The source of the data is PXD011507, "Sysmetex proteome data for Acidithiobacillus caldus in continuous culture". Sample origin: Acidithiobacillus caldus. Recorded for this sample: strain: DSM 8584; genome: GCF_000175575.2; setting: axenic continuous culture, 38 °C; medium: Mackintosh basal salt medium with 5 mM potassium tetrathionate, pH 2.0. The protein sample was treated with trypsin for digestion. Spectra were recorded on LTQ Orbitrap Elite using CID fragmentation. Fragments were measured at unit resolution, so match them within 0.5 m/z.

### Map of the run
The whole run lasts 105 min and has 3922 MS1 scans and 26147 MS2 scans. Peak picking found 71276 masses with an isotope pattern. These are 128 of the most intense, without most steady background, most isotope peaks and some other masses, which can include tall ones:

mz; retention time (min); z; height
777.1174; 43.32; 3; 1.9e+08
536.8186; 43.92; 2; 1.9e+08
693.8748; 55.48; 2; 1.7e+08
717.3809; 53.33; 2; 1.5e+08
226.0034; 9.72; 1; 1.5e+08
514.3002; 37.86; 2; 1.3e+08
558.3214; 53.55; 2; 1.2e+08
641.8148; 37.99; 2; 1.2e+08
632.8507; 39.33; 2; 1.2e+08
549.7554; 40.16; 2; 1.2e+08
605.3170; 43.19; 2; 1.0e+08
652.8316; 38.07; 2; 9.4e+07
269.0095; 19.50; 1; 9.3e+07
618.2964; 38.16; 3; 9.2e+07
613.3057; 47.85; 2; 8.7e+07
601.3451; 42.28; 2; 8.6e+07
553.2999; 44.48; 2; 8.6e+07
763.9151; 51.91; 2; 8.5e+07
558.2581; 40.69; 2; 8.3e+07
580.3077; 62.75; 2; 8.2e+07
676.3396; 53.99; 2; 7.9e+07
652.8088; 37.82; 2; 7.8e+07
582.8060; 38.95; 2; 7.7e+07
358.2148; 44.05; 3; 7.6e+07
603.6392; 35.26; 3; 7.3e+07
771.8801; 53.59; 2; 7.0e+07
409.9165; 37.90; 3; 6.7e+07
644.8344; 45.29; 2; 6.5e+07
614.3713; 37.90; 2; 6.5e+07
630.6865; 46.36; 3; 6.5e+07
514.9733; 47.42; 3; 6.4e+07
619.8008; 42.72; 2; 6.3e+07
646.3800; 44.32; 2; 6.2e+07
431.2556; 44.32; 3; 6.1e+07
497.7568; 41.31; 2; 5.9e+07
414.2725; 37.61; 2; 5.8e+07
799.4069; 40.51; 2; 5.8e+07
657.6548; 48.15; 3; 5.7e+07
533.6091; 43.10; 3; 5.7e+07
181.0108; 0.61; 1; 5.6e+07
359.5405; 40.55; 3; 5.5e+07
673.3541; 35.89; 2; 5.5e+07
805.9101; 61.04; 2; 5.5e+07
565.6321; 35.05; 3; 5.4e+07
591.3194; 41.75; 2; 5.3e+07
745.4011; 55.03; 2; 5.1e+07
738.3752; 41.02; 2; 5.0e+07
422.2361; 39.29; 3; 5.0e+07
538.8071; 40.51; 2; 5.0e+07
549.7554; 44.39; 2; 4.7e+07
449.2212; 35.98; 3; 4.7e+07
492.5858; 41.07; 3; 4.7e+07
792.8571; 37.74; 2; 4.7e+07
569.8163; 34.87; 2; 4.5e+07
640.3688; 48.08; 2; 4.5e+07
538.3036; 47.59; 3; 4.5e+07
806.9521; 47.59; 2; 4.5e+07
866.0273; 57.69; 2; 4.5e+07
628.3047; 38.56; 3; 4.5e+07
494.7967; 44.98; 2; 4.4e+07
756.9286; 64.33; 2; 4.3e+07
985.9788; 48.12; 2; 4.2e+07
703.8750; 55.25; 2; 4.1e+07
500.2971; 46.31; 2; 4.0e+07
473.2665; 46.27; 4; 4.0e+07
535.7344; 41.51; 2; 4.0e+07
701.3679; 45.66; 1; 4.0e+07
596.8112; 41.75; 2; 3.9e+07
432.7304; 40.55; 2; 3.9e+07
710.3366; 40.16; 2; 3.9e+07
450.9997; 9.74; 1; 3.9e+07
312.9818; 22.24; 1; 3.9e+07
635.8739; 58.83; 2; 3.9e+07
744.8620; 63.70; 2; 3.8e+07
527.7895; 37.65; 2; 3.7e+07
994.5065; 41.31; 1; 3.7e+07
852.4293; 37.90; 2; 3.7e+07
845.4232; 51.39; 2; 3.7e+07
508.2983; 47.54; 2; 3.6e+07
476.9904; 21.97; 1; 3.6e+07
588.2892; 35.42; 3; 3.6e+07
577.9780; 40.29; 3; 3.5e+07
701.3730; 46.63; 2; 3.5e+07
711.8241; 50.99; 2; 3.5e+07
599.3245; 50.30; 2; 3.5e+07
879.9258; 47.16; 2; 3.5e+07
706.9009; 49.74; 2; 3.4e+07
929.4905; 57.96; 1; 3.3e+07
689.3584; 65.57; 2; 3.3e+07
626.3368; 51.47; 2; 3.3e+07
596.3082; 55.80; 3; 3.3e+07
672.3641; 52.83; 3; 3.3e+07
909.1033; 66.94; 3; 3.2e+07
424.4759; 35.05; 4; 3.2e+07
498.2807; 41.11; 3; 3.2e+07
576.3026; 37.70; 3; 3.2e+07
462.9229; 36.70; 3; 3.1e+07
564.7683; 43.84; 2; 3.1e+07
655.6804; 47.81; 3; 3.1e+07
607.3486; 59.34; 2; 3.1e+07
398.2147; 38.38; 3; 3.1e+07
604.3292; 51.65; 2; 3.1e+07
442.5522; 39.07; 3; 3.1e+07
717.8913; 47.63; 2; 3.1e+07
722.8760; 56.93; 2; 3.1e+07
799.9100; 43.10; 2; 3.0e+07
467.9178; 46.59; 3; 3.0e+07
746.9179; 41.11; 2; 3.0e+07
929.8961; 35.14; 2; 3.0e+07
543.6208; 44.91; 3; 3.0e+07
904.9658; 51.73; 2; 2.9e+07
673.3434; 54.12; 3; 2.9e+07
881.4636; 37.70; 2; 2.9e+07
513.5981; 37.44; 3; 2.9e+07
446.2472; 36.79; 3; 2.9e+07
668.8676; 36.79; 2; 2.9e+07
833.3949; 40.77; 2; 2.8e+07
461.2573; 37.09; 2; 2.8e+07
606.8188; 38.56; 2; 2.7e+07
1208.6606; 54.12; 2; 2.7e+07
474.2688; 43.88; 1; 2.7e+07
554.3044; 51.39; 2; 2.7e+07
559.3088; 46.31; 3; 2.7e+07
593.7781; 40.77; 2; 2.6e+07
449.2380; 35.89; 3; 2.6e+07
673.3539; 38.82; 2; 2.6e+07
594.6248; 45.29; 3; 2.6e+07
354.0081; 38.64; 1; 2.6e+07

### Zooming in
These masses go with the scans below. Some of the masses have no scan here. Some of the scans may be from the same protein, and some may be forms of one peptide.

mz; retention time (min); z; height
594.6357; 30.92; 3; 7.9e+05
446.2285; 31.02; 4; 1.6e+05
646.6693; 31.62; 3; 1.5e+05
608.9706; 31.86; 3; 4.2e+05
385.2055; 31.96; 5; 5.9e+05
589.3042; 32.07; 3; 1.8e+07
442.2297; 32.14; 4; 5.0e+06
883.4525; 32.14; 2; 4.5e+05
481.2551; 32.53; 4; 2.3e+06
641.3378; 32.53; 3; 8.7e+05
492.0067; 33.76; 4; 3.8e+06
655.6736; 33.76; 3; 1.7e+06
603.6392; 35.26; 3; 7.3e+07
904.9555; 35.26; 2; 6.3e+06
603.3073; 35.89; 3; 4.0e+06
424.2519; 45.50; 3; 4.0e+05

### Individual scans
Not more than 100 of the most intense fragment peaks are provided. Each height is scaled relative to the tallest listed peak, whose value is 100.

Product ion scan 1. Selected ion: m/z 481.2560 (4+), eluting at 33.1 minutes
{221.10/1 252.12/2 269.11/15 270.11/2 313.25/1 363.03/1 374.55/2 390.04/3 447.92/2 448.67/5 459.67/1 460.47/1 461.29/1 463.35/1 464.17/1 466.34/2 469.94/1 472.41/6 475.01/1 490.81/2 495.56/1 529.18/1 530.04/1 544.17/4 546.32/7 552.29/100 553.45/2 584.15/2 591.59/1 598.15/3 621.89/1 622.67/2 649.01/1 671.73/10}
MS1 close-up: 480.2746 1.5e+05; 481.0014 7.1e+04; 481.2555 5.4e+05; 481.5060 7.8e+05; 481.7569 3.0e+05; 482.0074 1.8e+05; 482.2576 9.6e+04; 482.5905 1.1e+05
Best hit: MHPSKPSAPAGISAESAKR 99%
Annotation: 269.11 = b2 | 447.92 = y14^3+ | 544.17 = y11^2+ | 552.29 = y17^3+ | 671.73 = y14^2+

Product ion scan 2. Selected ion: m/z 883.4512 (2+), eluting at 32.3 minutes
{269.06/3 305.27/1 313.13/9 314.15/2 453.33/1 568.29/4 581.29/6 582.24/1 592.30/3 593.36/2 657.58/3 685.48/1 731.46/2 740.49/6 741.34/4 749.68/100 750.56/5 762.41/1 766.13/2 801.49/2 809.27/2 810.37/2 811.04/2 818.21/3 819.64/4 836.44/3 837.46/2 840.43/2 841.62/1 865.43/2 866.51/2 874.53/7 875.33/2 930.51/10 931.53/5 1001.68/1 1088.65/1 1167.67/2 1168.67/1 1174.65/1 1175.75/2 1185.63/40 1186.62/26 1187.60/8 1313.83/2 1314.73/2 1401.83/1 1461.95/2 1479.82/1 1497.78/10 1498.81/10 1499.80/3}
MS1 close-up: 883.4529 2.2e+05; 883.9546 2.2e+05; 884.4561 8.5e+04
Best hit: MHPSKPSAPAGISAESAK 99%
Annotation: 269.06 = b2 | 581.29 = b5 | 582.24 = b5 M+1 | 592.30 = y6 | 657.58 = y14^2+ | 731.46 = b15^2+ | 740.49 = y16-H2O^2+ | 749.68 = y16^2+ | 762.41 = y8 | 810.37 = b17^2+ | 836.44 = b8 | 837.46 = b8 M+1 | 874.53 = prec-H2O^2+ | 930.51 = y10 | 931.53 = y10 M+1 | 1174.65 = b12 | 1185.63 = y13 | 1186.62 = y13 M+1 | 1313.83 = y14 | 1479.82 = y16-H2O | 1497.78 = y16 | 1498.81 = y16 M+1

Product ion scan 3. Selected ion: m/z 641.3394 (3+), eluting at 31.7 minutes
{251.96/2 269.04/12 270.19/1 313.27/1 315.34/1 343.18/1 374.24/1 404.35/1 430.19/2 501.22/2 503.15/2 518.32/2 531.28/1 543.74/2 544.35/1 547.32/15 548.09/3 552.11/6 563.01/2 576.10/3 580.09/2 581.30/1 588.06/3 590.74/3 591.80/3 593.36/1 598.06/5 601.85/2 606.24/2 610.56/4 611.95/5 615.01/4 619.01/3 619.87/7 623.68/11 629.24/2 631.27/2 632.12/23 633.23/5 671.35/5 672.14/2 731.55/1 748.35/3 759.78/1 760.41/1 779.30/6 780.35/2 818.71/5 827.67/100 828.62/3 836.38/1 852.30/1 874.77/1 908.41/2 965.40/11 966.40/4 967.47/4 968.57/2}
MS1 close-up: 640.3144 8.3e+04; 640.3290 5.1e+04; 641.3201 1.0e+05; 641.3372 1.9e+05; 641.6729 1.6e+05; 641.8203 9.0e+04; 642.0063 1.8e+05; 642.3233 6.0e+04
Best hit: MHPSKPSAPAGISAESAKR 99%
Annotation: 269.04 = b2 | 588.06 = b12^2+ | 631.27 = b13^2+ | 671.35 = y14^2+ | 827.67 = y17^2+

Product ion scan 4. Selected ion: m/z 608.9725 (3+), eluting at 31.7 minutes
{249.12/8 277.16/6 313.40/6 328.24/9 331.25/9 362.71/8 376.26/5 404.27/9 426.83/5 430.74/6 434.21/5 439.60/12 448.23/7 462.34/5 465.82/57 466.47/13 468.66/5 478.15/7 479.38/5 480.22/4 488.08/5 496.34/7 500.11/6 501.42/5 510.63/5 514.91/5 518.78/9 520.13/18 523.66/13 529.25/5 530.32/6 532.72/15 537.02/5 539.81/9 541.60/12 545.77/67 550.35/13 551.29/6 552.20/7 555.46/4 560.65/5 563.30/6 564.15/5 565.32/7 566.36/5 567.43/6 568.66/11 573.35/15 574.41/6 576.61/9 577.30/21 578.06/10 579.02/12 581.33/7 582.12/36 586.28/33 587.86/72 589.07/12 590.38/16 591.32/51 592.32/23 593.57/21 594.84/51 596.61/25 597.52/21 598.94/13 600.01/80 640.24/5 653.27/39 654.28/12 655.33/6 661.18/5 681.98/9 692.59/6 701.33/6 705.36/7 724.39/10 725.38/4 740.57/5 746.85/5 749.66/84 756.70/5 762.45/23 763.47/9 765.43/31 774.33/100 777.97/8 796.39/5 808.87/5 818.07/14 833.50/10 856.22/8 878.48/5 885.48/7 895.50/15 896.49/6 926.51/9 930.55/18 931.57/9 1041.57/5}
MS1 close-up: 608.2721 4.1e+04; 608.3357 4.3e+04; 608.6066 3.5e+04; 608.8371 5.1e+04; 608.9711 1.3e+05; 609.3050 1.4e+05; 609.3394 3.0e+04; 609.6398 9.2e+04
Against scan 2, this peptide measures about 59.01 Da heavier. Recurring here: scan 2's y8, y10 and y16^2+. Moved by the same mass: that scan's b2 to 328.24, b5 to 640.24, b8 to 895.50.
Best hit: [Carbamyl]-M[Oxidation]HPSKPSAPAGISAESAK 85%
Annotation: 328.24 = b2 | 434.21 = y4 | 465.82 = y10^2+ | 501.42 = y11^2+ | 532.72 = b10^2+ | 545.77 = y17^3+ | 593.57 = y13^2+ | 640.24 = b5 | 705.36 = y7 | 749.66 = y16^2+ | 762.45 = y8 | 763.47 = y8 M+1 | 818.07 = y17^2+ | 833.50 = y9 | 878.48 = b8-NH3 | 895.50 = b8 | 896.49 = b8 M+1 | 930.55 = y10 | 931.57 = y10 M+1

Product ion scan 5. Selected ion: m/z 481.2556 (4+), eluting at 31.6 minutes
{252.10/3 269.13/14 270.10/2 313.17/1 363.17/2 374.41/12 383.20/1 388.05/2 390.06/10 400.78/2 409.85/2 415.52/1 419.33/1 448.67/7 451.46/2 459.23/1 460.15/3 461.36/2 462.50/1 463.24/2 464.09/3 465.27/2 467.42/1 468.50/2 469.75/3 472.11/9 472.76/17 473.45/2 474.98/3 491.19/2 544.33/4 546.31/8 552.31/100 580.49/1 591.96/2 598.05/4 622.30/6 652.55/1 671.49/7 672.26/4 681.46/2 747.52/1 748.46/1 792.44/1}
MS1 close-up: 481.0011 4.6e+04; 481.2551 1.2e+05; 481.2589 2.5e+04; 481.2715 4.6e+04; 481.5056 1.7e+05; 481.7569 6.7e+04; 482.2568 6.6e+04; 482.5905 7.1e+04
The same precursor as scan 1, but 2 min earlier. Recurring here: scan 1's b2, y14^2+ and y17^3+.
Best hit: MHPSKPSAPAGISAESAKR 99%
Annotation: 269.13 = b2 | 546.31 = y17-H2O^3+ or y17-NH3^3+ | 552.31 = y17^3+ | 671.49 = y14^2+

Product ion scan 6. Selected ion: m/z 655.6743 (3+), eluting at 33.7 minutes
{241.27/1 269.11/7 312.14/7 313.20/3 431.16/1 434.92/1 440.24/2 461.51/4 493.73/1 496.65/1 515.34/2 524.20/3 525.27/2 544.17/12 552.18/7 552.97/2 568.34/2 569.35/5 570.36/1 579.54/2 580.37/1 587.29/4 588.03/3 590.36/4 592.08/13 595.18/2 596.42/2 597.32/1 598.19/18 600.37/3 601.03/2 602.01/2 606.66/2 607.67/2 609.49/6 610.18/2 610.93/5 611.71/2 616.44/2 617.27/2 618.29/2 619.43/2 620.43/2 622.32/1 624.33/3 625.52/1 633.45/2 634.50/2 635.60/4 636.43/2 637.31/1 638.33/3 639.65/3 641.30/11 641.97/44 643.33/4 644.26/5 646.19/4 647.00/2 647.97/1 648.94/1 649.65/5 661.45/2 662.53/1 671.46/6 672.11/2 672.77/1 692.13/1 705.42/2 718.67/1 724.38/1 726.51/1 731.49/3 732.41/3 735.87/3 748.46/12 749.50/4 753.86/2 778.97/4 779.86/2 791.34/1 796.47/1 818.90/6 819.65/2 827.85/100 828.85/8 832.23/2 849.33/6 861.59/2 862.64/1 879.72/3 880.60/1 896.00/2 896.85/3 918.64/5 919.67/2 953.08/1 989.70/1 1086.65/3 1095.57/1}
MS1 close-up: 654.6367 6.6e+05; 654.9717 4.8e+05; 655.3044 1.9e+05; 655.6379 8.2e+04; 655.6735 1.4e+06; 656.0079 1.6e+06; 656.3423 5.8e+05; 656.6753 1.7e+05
Compared with scan 3, this peptide measures about 43.00 Da heavier. The peaks in common include that scan's y14^2+ and y17^2+. Moved by the same mass, divided by the ion's charge: scan 3's b2 to 312.14, b12^2+ to 609.49.
Best hit: [Carbamyl]-MHPSKPSAPAGISAESAKR 75%
Annotation: 312.14 = b2 | 544.17 = y11^2+ or b11-H2O^2+ | 590.36 = y5 | 609.49 = b12^2+ | 624.33 = b5 | 625.52 = b5 M+1 | 661.45 = y6 | 671.46 = y14^2+ | 748.46 = y7 | 749.50 = y7 M+1 | 778.97 = y16^2+ | 827.85 = y17^2+ | 918.64 = y9 | 919.67 = y9 M+1 | 1086.65 = y11

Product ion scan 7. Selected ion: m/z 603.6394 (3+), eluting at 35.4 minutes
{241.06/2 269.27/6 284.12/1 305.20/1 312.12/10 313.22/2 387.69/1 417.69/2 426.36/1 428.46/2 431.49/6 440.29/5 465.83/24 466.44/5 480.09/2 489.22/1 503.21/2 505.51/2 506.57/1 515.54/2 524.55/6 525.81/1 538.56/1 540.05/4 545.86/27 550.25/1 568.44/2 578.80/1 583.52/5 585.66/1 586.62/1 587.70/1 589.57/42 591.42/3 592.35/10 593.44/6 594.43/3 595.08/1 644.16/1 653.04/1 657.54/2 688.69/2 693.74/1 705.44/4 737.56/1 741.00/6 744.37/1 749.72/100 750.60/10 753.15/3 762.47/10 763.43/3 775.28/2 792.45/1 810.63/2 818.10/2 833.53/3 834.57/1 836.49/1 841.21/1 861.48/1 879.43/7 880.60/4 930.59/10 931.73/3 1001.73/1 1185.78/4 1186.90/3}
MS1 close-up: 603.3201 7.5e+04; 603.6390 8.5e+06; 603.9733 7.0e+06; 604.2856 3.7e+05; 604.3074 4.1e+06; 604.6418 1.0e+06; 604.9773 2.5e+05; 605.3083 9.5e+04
Against scan 4, this peptide measures about 16.00 Da lighter. Recurring here: scan 4's y7, y8, y9, y10, y10^2+, y16^2+ and y17^3+. Shifted by that mass, divided by the ion's charge: that scan's b2 to 312.12, b8 to 879.43, b10^2+ to 524.55.
Best hit: [Carbamyl]-MHPSKPSAPAGISAESAK 85%
Annotation: 312.12 = b2 | 440.29 = b8^2+ | 465.83 = y10^2+ | 524.55 = b10^2+ | 545.86 = y17^3+ | 592.35 = y6 | 688.69 = b14^2+ | 705.44 = y7 | 749.72 = y16^2+ | 753.15 = b15^2+ | 762.47 = y8 | 763.43 = y8 M+1 | 833.53 = y9 | 834.57 = y9 M+1 | 879.43 = b8 | 880.60 = b8 M+1 | 930.59 = y10 | 931.73 = y10 M+1 | 1185.78 = y13 | 1186.90 = y13 M+1

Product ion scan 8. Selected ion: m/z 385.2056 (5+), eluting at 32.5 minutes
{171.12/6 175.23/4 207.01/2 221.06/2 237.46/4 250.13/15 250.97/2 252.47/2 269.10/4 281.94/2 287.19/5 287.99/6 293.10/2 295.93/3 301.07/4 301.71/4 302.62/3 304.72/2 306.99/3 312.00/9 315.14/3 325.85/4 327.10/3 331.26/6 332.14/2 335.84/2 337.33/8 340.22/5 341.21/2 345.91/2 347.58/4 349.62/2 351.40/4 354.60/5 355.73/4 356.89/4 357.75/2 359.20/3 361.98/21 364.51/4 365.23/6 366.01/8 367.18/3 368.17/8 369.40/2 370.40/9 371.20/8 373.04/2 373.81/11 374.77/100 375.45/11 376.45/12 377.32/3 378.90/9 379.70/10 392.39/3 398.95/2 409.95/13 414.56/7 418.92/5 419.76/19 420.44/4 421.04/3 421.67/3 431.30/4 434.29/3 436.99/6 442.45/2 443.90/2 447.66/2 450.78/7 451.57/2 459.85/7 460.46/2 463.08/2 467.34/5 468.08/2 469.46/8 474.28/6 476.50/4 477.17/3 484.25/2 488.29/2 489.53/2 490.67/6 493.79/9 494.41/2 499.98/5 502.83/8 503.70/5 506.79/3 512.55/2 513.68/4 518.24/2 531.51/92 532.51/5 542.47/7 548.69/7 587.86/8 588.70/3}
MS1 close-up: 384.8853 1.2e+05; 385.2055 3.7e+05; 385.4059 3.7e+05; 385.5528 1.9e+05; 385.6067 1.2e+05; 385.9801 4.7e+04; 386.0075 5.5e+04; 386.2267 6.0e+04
Best hit: MHPSKPSAPAGISAESAKR 95%
Annotation: 269.10 = b2 | 312.00 = b9^3+ | 366.01 = b3 | 374.77 = y7^2+ | 493.79 = b10-H2O^2+ | 502.83 = b10^2+ | 531.51 = b11^2+ | 587.86 = b12^2+

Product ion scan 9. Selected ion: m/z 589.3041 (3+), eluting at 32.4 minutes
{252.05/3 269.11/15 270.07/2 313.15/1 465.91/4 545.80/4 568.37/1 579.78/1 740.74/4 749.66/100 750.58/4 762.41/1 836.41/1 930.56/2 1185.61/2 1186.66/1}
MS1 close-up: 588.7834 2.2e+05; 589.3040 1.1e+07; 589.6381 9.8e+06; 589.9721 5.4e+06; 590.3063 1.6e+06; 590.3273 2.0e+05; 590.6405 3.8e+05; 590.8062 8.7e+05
Same neutral mass as scan 2, at another charge and at about the same time. Shared peaks include that scan's b2, b8, y8, y10, y13 and y16^2+.
Best hit: MHPSKPSAPAGISAESAK 60%
Annotation: 252.05 = b2-NH3 | 269.11 = b2 | 465.91 = y10^2+ | 545.80 = y17^3+ | 749.66 = y16^2+ | 762.41 = y8 | 836.41 = b8 | 930.56 = y10 | 1185.61 = y13 | 1186.66 = y13 M+1

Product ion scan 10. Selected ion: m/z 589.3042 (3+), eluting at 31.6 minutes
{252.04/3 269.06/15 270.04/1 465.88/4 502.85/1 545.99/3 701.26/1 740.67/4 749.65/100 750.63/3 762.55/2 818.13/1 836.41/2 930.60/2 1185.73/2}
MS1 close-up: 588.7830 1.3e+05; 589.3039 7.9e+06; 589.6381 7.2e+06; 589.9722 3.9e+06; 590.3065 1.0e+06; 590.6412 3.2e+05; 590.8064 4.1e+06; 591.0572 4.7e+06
The same neutral mass as scan 2, at another charge. The peaks in common include scan 2's b2, b8, y8, y10, y13 and y16^2+.
Best hit: MHPSKPSAPAGISAESAK 90%
Annotation: 269.06 = b2 | 465.88 = y10^2+ | 545.99 = y17^3+ | 740.67 = y16-H2O^2+ | 749.65 = y16^2+ | 762.55 = y8 | 836.41 = b8 | 930.60 = y10 | 1185.73 = y13

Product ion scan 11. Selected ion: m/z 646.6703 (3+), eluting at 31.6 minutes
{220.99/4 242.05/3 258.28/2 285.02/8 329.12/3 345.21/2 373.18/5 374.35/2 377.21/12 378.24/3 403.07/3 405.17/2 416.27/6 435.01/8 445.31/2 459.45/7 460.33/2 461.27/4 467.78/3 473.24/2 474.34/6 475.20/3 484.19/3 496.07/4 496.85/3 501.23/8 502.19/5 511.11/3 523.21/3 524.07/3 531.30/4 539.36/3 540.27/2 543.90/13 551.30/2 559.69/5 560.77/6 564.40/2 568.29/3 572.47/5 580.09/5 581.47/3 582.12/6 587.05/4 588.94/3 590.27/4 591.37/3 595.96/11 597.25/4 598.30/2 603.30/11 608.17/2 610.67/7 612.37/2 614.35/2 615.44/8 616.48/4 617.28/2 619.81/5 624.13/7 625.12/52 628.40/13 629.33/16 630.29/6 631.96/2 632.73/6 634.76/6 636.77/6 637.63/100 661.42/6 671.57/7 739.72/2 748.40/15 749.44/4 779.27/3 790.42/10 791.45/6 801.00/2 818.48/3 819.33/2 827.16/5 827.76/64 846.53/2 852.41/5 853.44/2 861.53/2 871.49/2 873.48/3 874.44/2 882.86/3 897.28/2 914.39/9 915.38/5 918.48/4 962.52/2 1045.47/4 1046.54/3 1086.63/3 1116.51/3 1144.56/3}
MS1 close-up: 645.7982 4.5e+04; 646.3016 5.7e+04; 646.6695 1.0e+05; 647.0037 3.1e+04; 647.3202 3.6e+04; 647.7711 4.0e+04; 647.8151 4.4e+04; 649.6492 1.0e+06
Relative to scan 3, the neutral mass is about 15.99 Da heavier. Recurring here: that scan's y17^2+. Moved by the same mass, divided by the ion's charge: that scan's b2 to 285.02, b12^2+ to 595.96.
Best hit: M[Oxidation]HPSKPSAPAGISAESAKR 98%
Annotation: 285.02 = b2 | 461.27 = y4 | 543.90 = y11^2+ | 590.27 = y5 | 595.96 = b12^2+ | 597.25 = b5 | 661.42 = y6 | 748.40 = y7 | 749.44 = y7 M+1 | 827.76 = y17^2+ | 852.41 = b8 | 853.44 = b8 M+1 | 861.53 = y8 | 918.48 = y9 | 1086.63 = y11

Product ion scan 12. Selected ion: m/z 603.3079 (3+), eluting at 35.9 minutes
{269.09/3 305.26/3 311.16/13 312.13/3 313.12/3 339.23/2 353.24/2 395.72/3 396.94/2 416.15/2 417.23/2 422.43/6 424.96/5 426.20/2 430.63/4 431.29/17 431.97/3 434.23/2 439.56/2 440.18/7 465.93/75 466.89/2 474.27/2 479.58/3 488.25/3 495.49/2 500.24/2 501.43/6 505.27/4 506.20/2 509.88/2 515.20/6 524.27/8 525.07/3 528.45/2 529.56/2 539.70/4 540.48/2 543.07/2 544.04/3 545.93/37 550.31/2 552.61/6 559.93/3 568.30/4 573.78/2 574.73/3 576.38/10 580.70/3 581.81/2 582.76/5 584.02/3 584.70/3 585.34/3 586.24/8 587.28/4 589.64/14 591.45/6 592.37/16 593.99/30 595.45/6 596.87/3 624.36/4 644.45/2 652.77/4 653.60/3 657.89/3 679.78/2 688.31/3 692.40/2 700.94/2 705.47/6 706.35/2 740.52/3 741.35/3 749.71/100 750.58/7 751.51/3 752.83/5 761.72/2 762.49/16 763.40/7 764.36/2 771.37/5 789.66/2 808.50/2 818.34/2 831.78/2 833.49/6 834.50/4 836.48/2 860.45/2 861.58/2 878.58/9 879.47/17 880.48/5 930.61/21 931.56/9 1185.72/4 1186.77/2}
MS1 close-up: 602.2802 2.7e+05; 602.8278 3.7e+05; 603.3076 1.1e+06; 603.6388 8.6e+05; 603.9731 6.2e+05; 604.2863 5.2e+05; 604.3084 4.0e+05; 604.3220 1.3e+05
Against scan 10, this peptide measures about 42.01 Da heavier. The peaks in common include scan 10's y8, y10, y10^2+, y13, y16^2+ and y17^3+. Moved by the same mass: scan 10's b2 to 311.16, b8 to 878.58.
Best hit: [Acetyl]-MHPSKPSAPAGISAESAK 99%
Annotation: 305.26 = y3 | 311.16 = b2 | 465.93 = y10^2+ | 501.43 = y11^2+ | 505.27 = y5 | 506.20 = y5 M+1 | 545.93 = y17^3+ | 592.37 = y6 | 700.94 = y15^2+ | 705.47 = y7 | 706.35 = y7 M+1 | 749.71 = y16^2+ | 762.49 = y8 | 763.40 = y8 M+1 | 833.49 = y9 | 834.50 = y9 M+1 | 860.45 = b8-H2O | 878.58 = b8 | 930.61 = y10 | 931.56 = y10 M+1 | 1185.72 = y13 | 1186.77 = y13 M+1

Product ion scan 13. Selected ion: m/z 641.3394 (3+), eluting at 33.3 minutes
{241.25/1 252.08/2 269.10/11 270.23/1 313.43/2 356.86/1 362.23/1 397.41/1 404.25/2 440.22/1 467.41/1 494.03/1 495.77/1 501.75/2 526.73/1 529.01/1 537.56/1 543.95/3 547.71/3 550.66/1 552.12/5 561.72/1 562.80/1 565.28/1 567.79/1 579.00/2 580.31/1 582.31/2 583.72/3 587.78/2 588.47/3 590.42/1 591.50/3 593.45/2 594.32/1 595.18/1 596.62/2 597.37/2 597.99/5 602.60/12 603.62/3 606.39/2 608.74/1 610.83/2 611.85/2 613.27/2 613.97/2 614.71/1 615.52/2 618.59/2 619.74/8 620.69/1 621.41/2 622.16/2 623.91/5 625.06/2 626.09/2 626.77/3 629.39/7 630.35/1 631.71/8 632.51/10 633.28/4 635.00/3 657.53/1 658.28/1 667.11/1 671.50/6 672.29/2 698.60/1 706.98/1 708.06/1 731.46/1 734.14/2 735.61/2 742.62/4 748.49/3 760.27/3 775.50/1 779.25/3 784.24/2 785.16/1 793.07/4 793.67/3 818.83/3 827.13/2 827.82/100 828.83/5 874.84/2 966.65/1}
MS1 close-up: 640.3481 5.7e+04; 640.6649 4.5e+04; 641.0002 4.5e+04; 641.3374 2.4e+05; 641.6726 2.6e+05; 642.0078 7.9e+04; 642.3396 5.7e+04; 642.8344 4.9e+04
Same precursor as scan 3, but 2 min later. Recurring here: that scan's b2, b12^2+, b13^2+, y14^2+ and y17^2+.
Best hit: MHPSKPSAPAGISAESAKR 99%
Annotation: 269.10 = b2 | 543.95 = y11^2+ | 587.78 = b12^2+ | 631.71 = b13^2+ | 671.50 = y14^2+ | 827.82 = y17^2+

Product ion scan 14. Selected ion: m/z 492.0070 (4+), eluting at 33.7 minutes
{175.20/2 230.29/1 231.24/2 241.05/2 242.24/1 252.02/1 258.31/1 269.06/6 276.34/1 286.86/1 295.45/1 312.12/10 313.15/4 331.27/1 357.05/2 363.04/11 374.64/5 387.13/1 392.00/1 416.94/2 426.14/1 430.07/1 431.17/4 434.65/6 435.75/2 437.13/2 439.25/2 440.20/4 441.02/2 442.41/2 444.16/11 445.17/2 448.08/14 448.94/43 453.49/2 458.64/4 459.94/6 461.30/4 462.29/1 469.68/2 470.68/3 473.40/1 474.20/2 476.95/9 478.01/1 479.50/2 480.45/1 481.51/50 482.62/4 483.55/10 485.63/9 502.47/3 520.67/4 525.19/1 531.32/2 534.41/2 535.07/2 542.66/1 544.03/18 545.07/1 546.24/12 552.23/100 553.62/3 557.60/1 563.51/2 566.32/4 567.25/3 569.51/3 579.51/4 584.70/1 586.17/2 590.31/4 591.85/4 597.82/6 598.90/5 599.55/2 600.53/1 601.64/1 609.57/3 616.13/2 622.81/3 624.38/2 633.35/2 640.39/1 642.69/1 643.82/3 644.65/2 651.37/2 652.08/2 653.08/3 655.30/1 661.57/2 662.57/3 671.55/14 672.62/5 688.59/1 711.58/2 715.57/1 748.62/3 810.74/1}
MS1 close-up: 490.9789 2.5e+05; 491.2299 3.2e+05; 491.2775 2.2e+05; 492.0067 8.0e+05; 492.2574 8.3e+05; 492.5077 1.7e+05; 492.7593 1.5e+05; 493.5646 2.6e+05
Best hit: unknown

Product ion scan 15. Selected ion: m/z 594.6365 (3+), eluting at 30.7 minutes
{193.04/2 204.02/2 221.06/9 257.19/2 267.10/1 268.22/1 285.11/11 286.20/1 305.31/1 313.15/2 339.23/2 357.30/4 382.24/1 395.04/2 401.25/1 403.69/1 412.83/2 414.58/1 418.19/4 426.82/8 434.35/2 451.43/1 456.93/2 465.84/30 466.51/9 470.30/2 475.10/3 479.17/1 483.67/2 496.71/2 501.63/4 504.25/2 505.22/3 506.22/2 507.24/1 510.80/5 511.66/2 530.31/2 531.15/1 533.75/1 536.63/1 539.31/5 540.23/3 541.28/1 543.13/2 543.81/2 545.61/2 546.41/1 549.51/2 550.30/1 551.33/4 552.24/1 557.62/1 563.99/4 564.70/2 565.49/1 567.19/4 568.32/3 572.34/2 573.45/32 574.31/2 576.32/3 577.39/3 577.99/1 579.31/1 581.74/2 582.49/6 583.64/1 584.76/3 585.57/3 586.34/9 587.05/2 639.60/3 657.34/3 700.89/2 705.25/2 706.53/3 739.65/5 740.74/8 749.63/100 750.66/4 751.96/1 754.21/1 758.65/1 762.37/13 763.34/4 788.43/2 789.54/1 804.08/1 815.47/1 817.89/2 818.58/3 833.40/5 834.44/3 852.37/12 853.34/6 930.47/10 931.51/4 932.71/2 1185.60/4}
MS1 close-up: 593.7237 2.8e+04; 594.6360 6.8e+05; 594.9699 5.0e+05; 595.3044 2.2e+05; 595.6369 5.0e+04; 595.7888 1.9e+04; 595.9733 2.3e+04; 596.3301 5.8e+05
Compared with scan 10, the neutral mass is about 16.00 Da heavier. Recurring here: scan 10's y8, y10, y10^2+, y13 and y16^2+. Moved by the same mass: that scan's b2 to 285.11, b8 to 852.37.
Best hit: M[Oxidation]HPSKPSAPAGISAESAK 98%
Annotation: 285.11 = b2 | 426.82 = b8^2+ or b13^3+ | 465.84 = y10^2+ | 505.22 = y5 | 510.80 = b10^2+ | 539.31 = b11^2+ | 657.34 = y14^2+ | 705.25 = y7 | 749.63 = y16^2+ | 762.37 = y8 | 833.40 = y9 | 852.37 = b8 | 853.34 = b8 M+1 | 930.47 = y10 | 1185.60 = y13

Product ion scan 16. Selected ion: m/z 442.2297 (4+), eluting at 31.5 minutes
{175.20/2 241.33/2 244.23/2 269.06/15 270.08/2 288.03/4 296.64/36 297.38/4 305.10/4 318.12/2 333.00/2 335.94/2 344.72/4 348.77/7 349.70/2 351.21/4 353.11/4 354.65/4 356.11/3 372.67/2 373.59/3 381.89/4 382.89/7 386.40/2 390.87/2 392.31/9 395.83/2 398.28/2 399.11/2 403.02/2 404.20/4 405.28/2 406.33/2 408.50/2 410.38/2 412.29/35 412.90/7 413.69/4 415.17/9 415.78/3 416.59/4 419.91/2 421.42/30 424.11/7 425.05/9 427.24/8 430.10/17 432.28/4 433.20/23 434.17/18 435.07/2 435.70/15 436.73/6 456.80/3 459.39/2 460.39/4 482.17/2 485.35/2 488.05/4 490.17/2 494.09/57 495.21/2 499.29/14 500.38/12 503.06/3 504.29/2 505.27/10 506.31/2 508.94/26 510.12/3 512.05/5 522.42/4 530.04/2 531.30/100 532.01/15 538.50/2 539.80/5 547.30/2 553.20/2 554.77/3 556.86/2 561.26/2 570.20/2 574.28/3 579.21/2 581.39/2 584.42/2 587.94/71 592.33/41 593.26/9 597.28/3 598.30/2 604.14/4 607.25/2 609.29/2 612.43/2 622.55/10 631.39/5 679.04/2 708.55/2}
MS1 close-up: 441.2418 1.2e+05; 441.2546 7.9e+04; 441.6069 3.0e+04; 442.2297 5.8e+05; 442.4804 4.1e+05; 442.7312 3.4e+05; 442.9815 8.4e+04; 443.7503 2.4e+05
Relative to scan 15, the neutral mass is about 16.00 Da lighter. The peaks in common include that scan's y5. Moved by the same mass, divided by the ion's charge: that scan's b2 to 269.06, b11^2+ to 531.30.
Best hit: MHPSKPSAPAGISAESAK 99%
Annotation: 269.06 = b2 | 296.64 = y6^2+ | 305.10 = y3 | 392.31 = b12^3+ | 421.42 = b13^3+ | 505.27 = y5 | 506.31 = y5 M+1 | 531.30 = b11^2+ | 587.94 = b12^2+ | 592.33 = y6 | 622.55 = b13-H2O^2+

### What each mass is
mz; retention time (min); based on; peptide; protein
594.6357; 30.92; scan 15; M[Oxidation]HPSKPSAPAGISAESAK; fructose-bisphosphate aldolase (A0A1E7YSF6)
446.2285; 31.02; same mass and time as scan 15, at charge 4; M[Oxidation]HPSKPSAPAGISAESAK; fructose-bisphosphate aldolase (A0A1E7YSF6)
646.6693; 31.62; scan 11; M[Oxidation]HPSKPSAPAGISAESAKR; fructose-bisphosphate aldolase (A0A1E7YSF6)
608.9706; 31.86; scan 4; [Carbamyl]-M[Oxidation]HPSKPSAPAGISAESAK; fructose-bisphosphate aldolase (A0A1E7YSF6)
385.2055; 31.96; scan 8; MHPSKPSAPAGISAESAKR; fructose-bisphosphate aldolase (A0A1E7YSF6)
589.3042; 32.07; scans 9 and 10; MHPSKPSAPAGISAESAK; fructose-bisphosphate aldolase (A0A1E7YSF6)
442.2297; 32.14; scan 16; MHPSKPSAPAGISAESAK; fructose-bisphosphate aldolase (A0A1E7YSF6)
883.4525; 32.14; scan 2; MHPSKPSAPAGISAESAK; fructose-bisphosphate aldolase (A0A1E7YSF6)
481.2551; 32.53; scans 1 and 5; MHPSKPSAPAGISAESAKR; fructose-bisphosphate aldolase (A0A1E7YSF6)
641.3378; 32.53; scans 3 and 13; MHPSKPSAPAGISAESAKR; fructose-bisphosphate aldolase (A0A1E7YSF6)
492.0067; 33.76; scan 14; not assigned; -
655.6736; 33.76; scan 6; [Carbamyl]-MHPSKPSAPAGISAESAKR (uncertain); fructose-bisphosphate aldolase (A0A1E7YSF6), if the peptide is right
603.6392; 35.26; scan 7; [Carbamyl]-MHPSKPSAPAGISAESAK; fructose-bisphosphate aldolase (A0A1E7YSF6)
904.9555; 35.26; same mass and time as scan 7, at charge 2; [Carbamyl]-MHPSKPSAPAGISAESAK; fructose-bisphosphate aldolase (A0A1E7YSF6)
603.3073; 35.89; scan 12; [Acetyl]-MHPSKPSAPAGISAESAK; fructose-bisphosphate aldolase (A0A1E7YSF6)
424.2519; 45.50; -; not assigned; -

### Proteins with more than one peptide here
- Scans 1, 2, 3, 4, 5, 7, 8, 10, 11, 12, 13, 15 and 16: 2 peptides of fructose-bisphosphate aldolase (BAE30_14300, A0A1E7YSF6). These scans cover residues 1-19 of its 307 residues. Scans 6 and 9 may belong here too.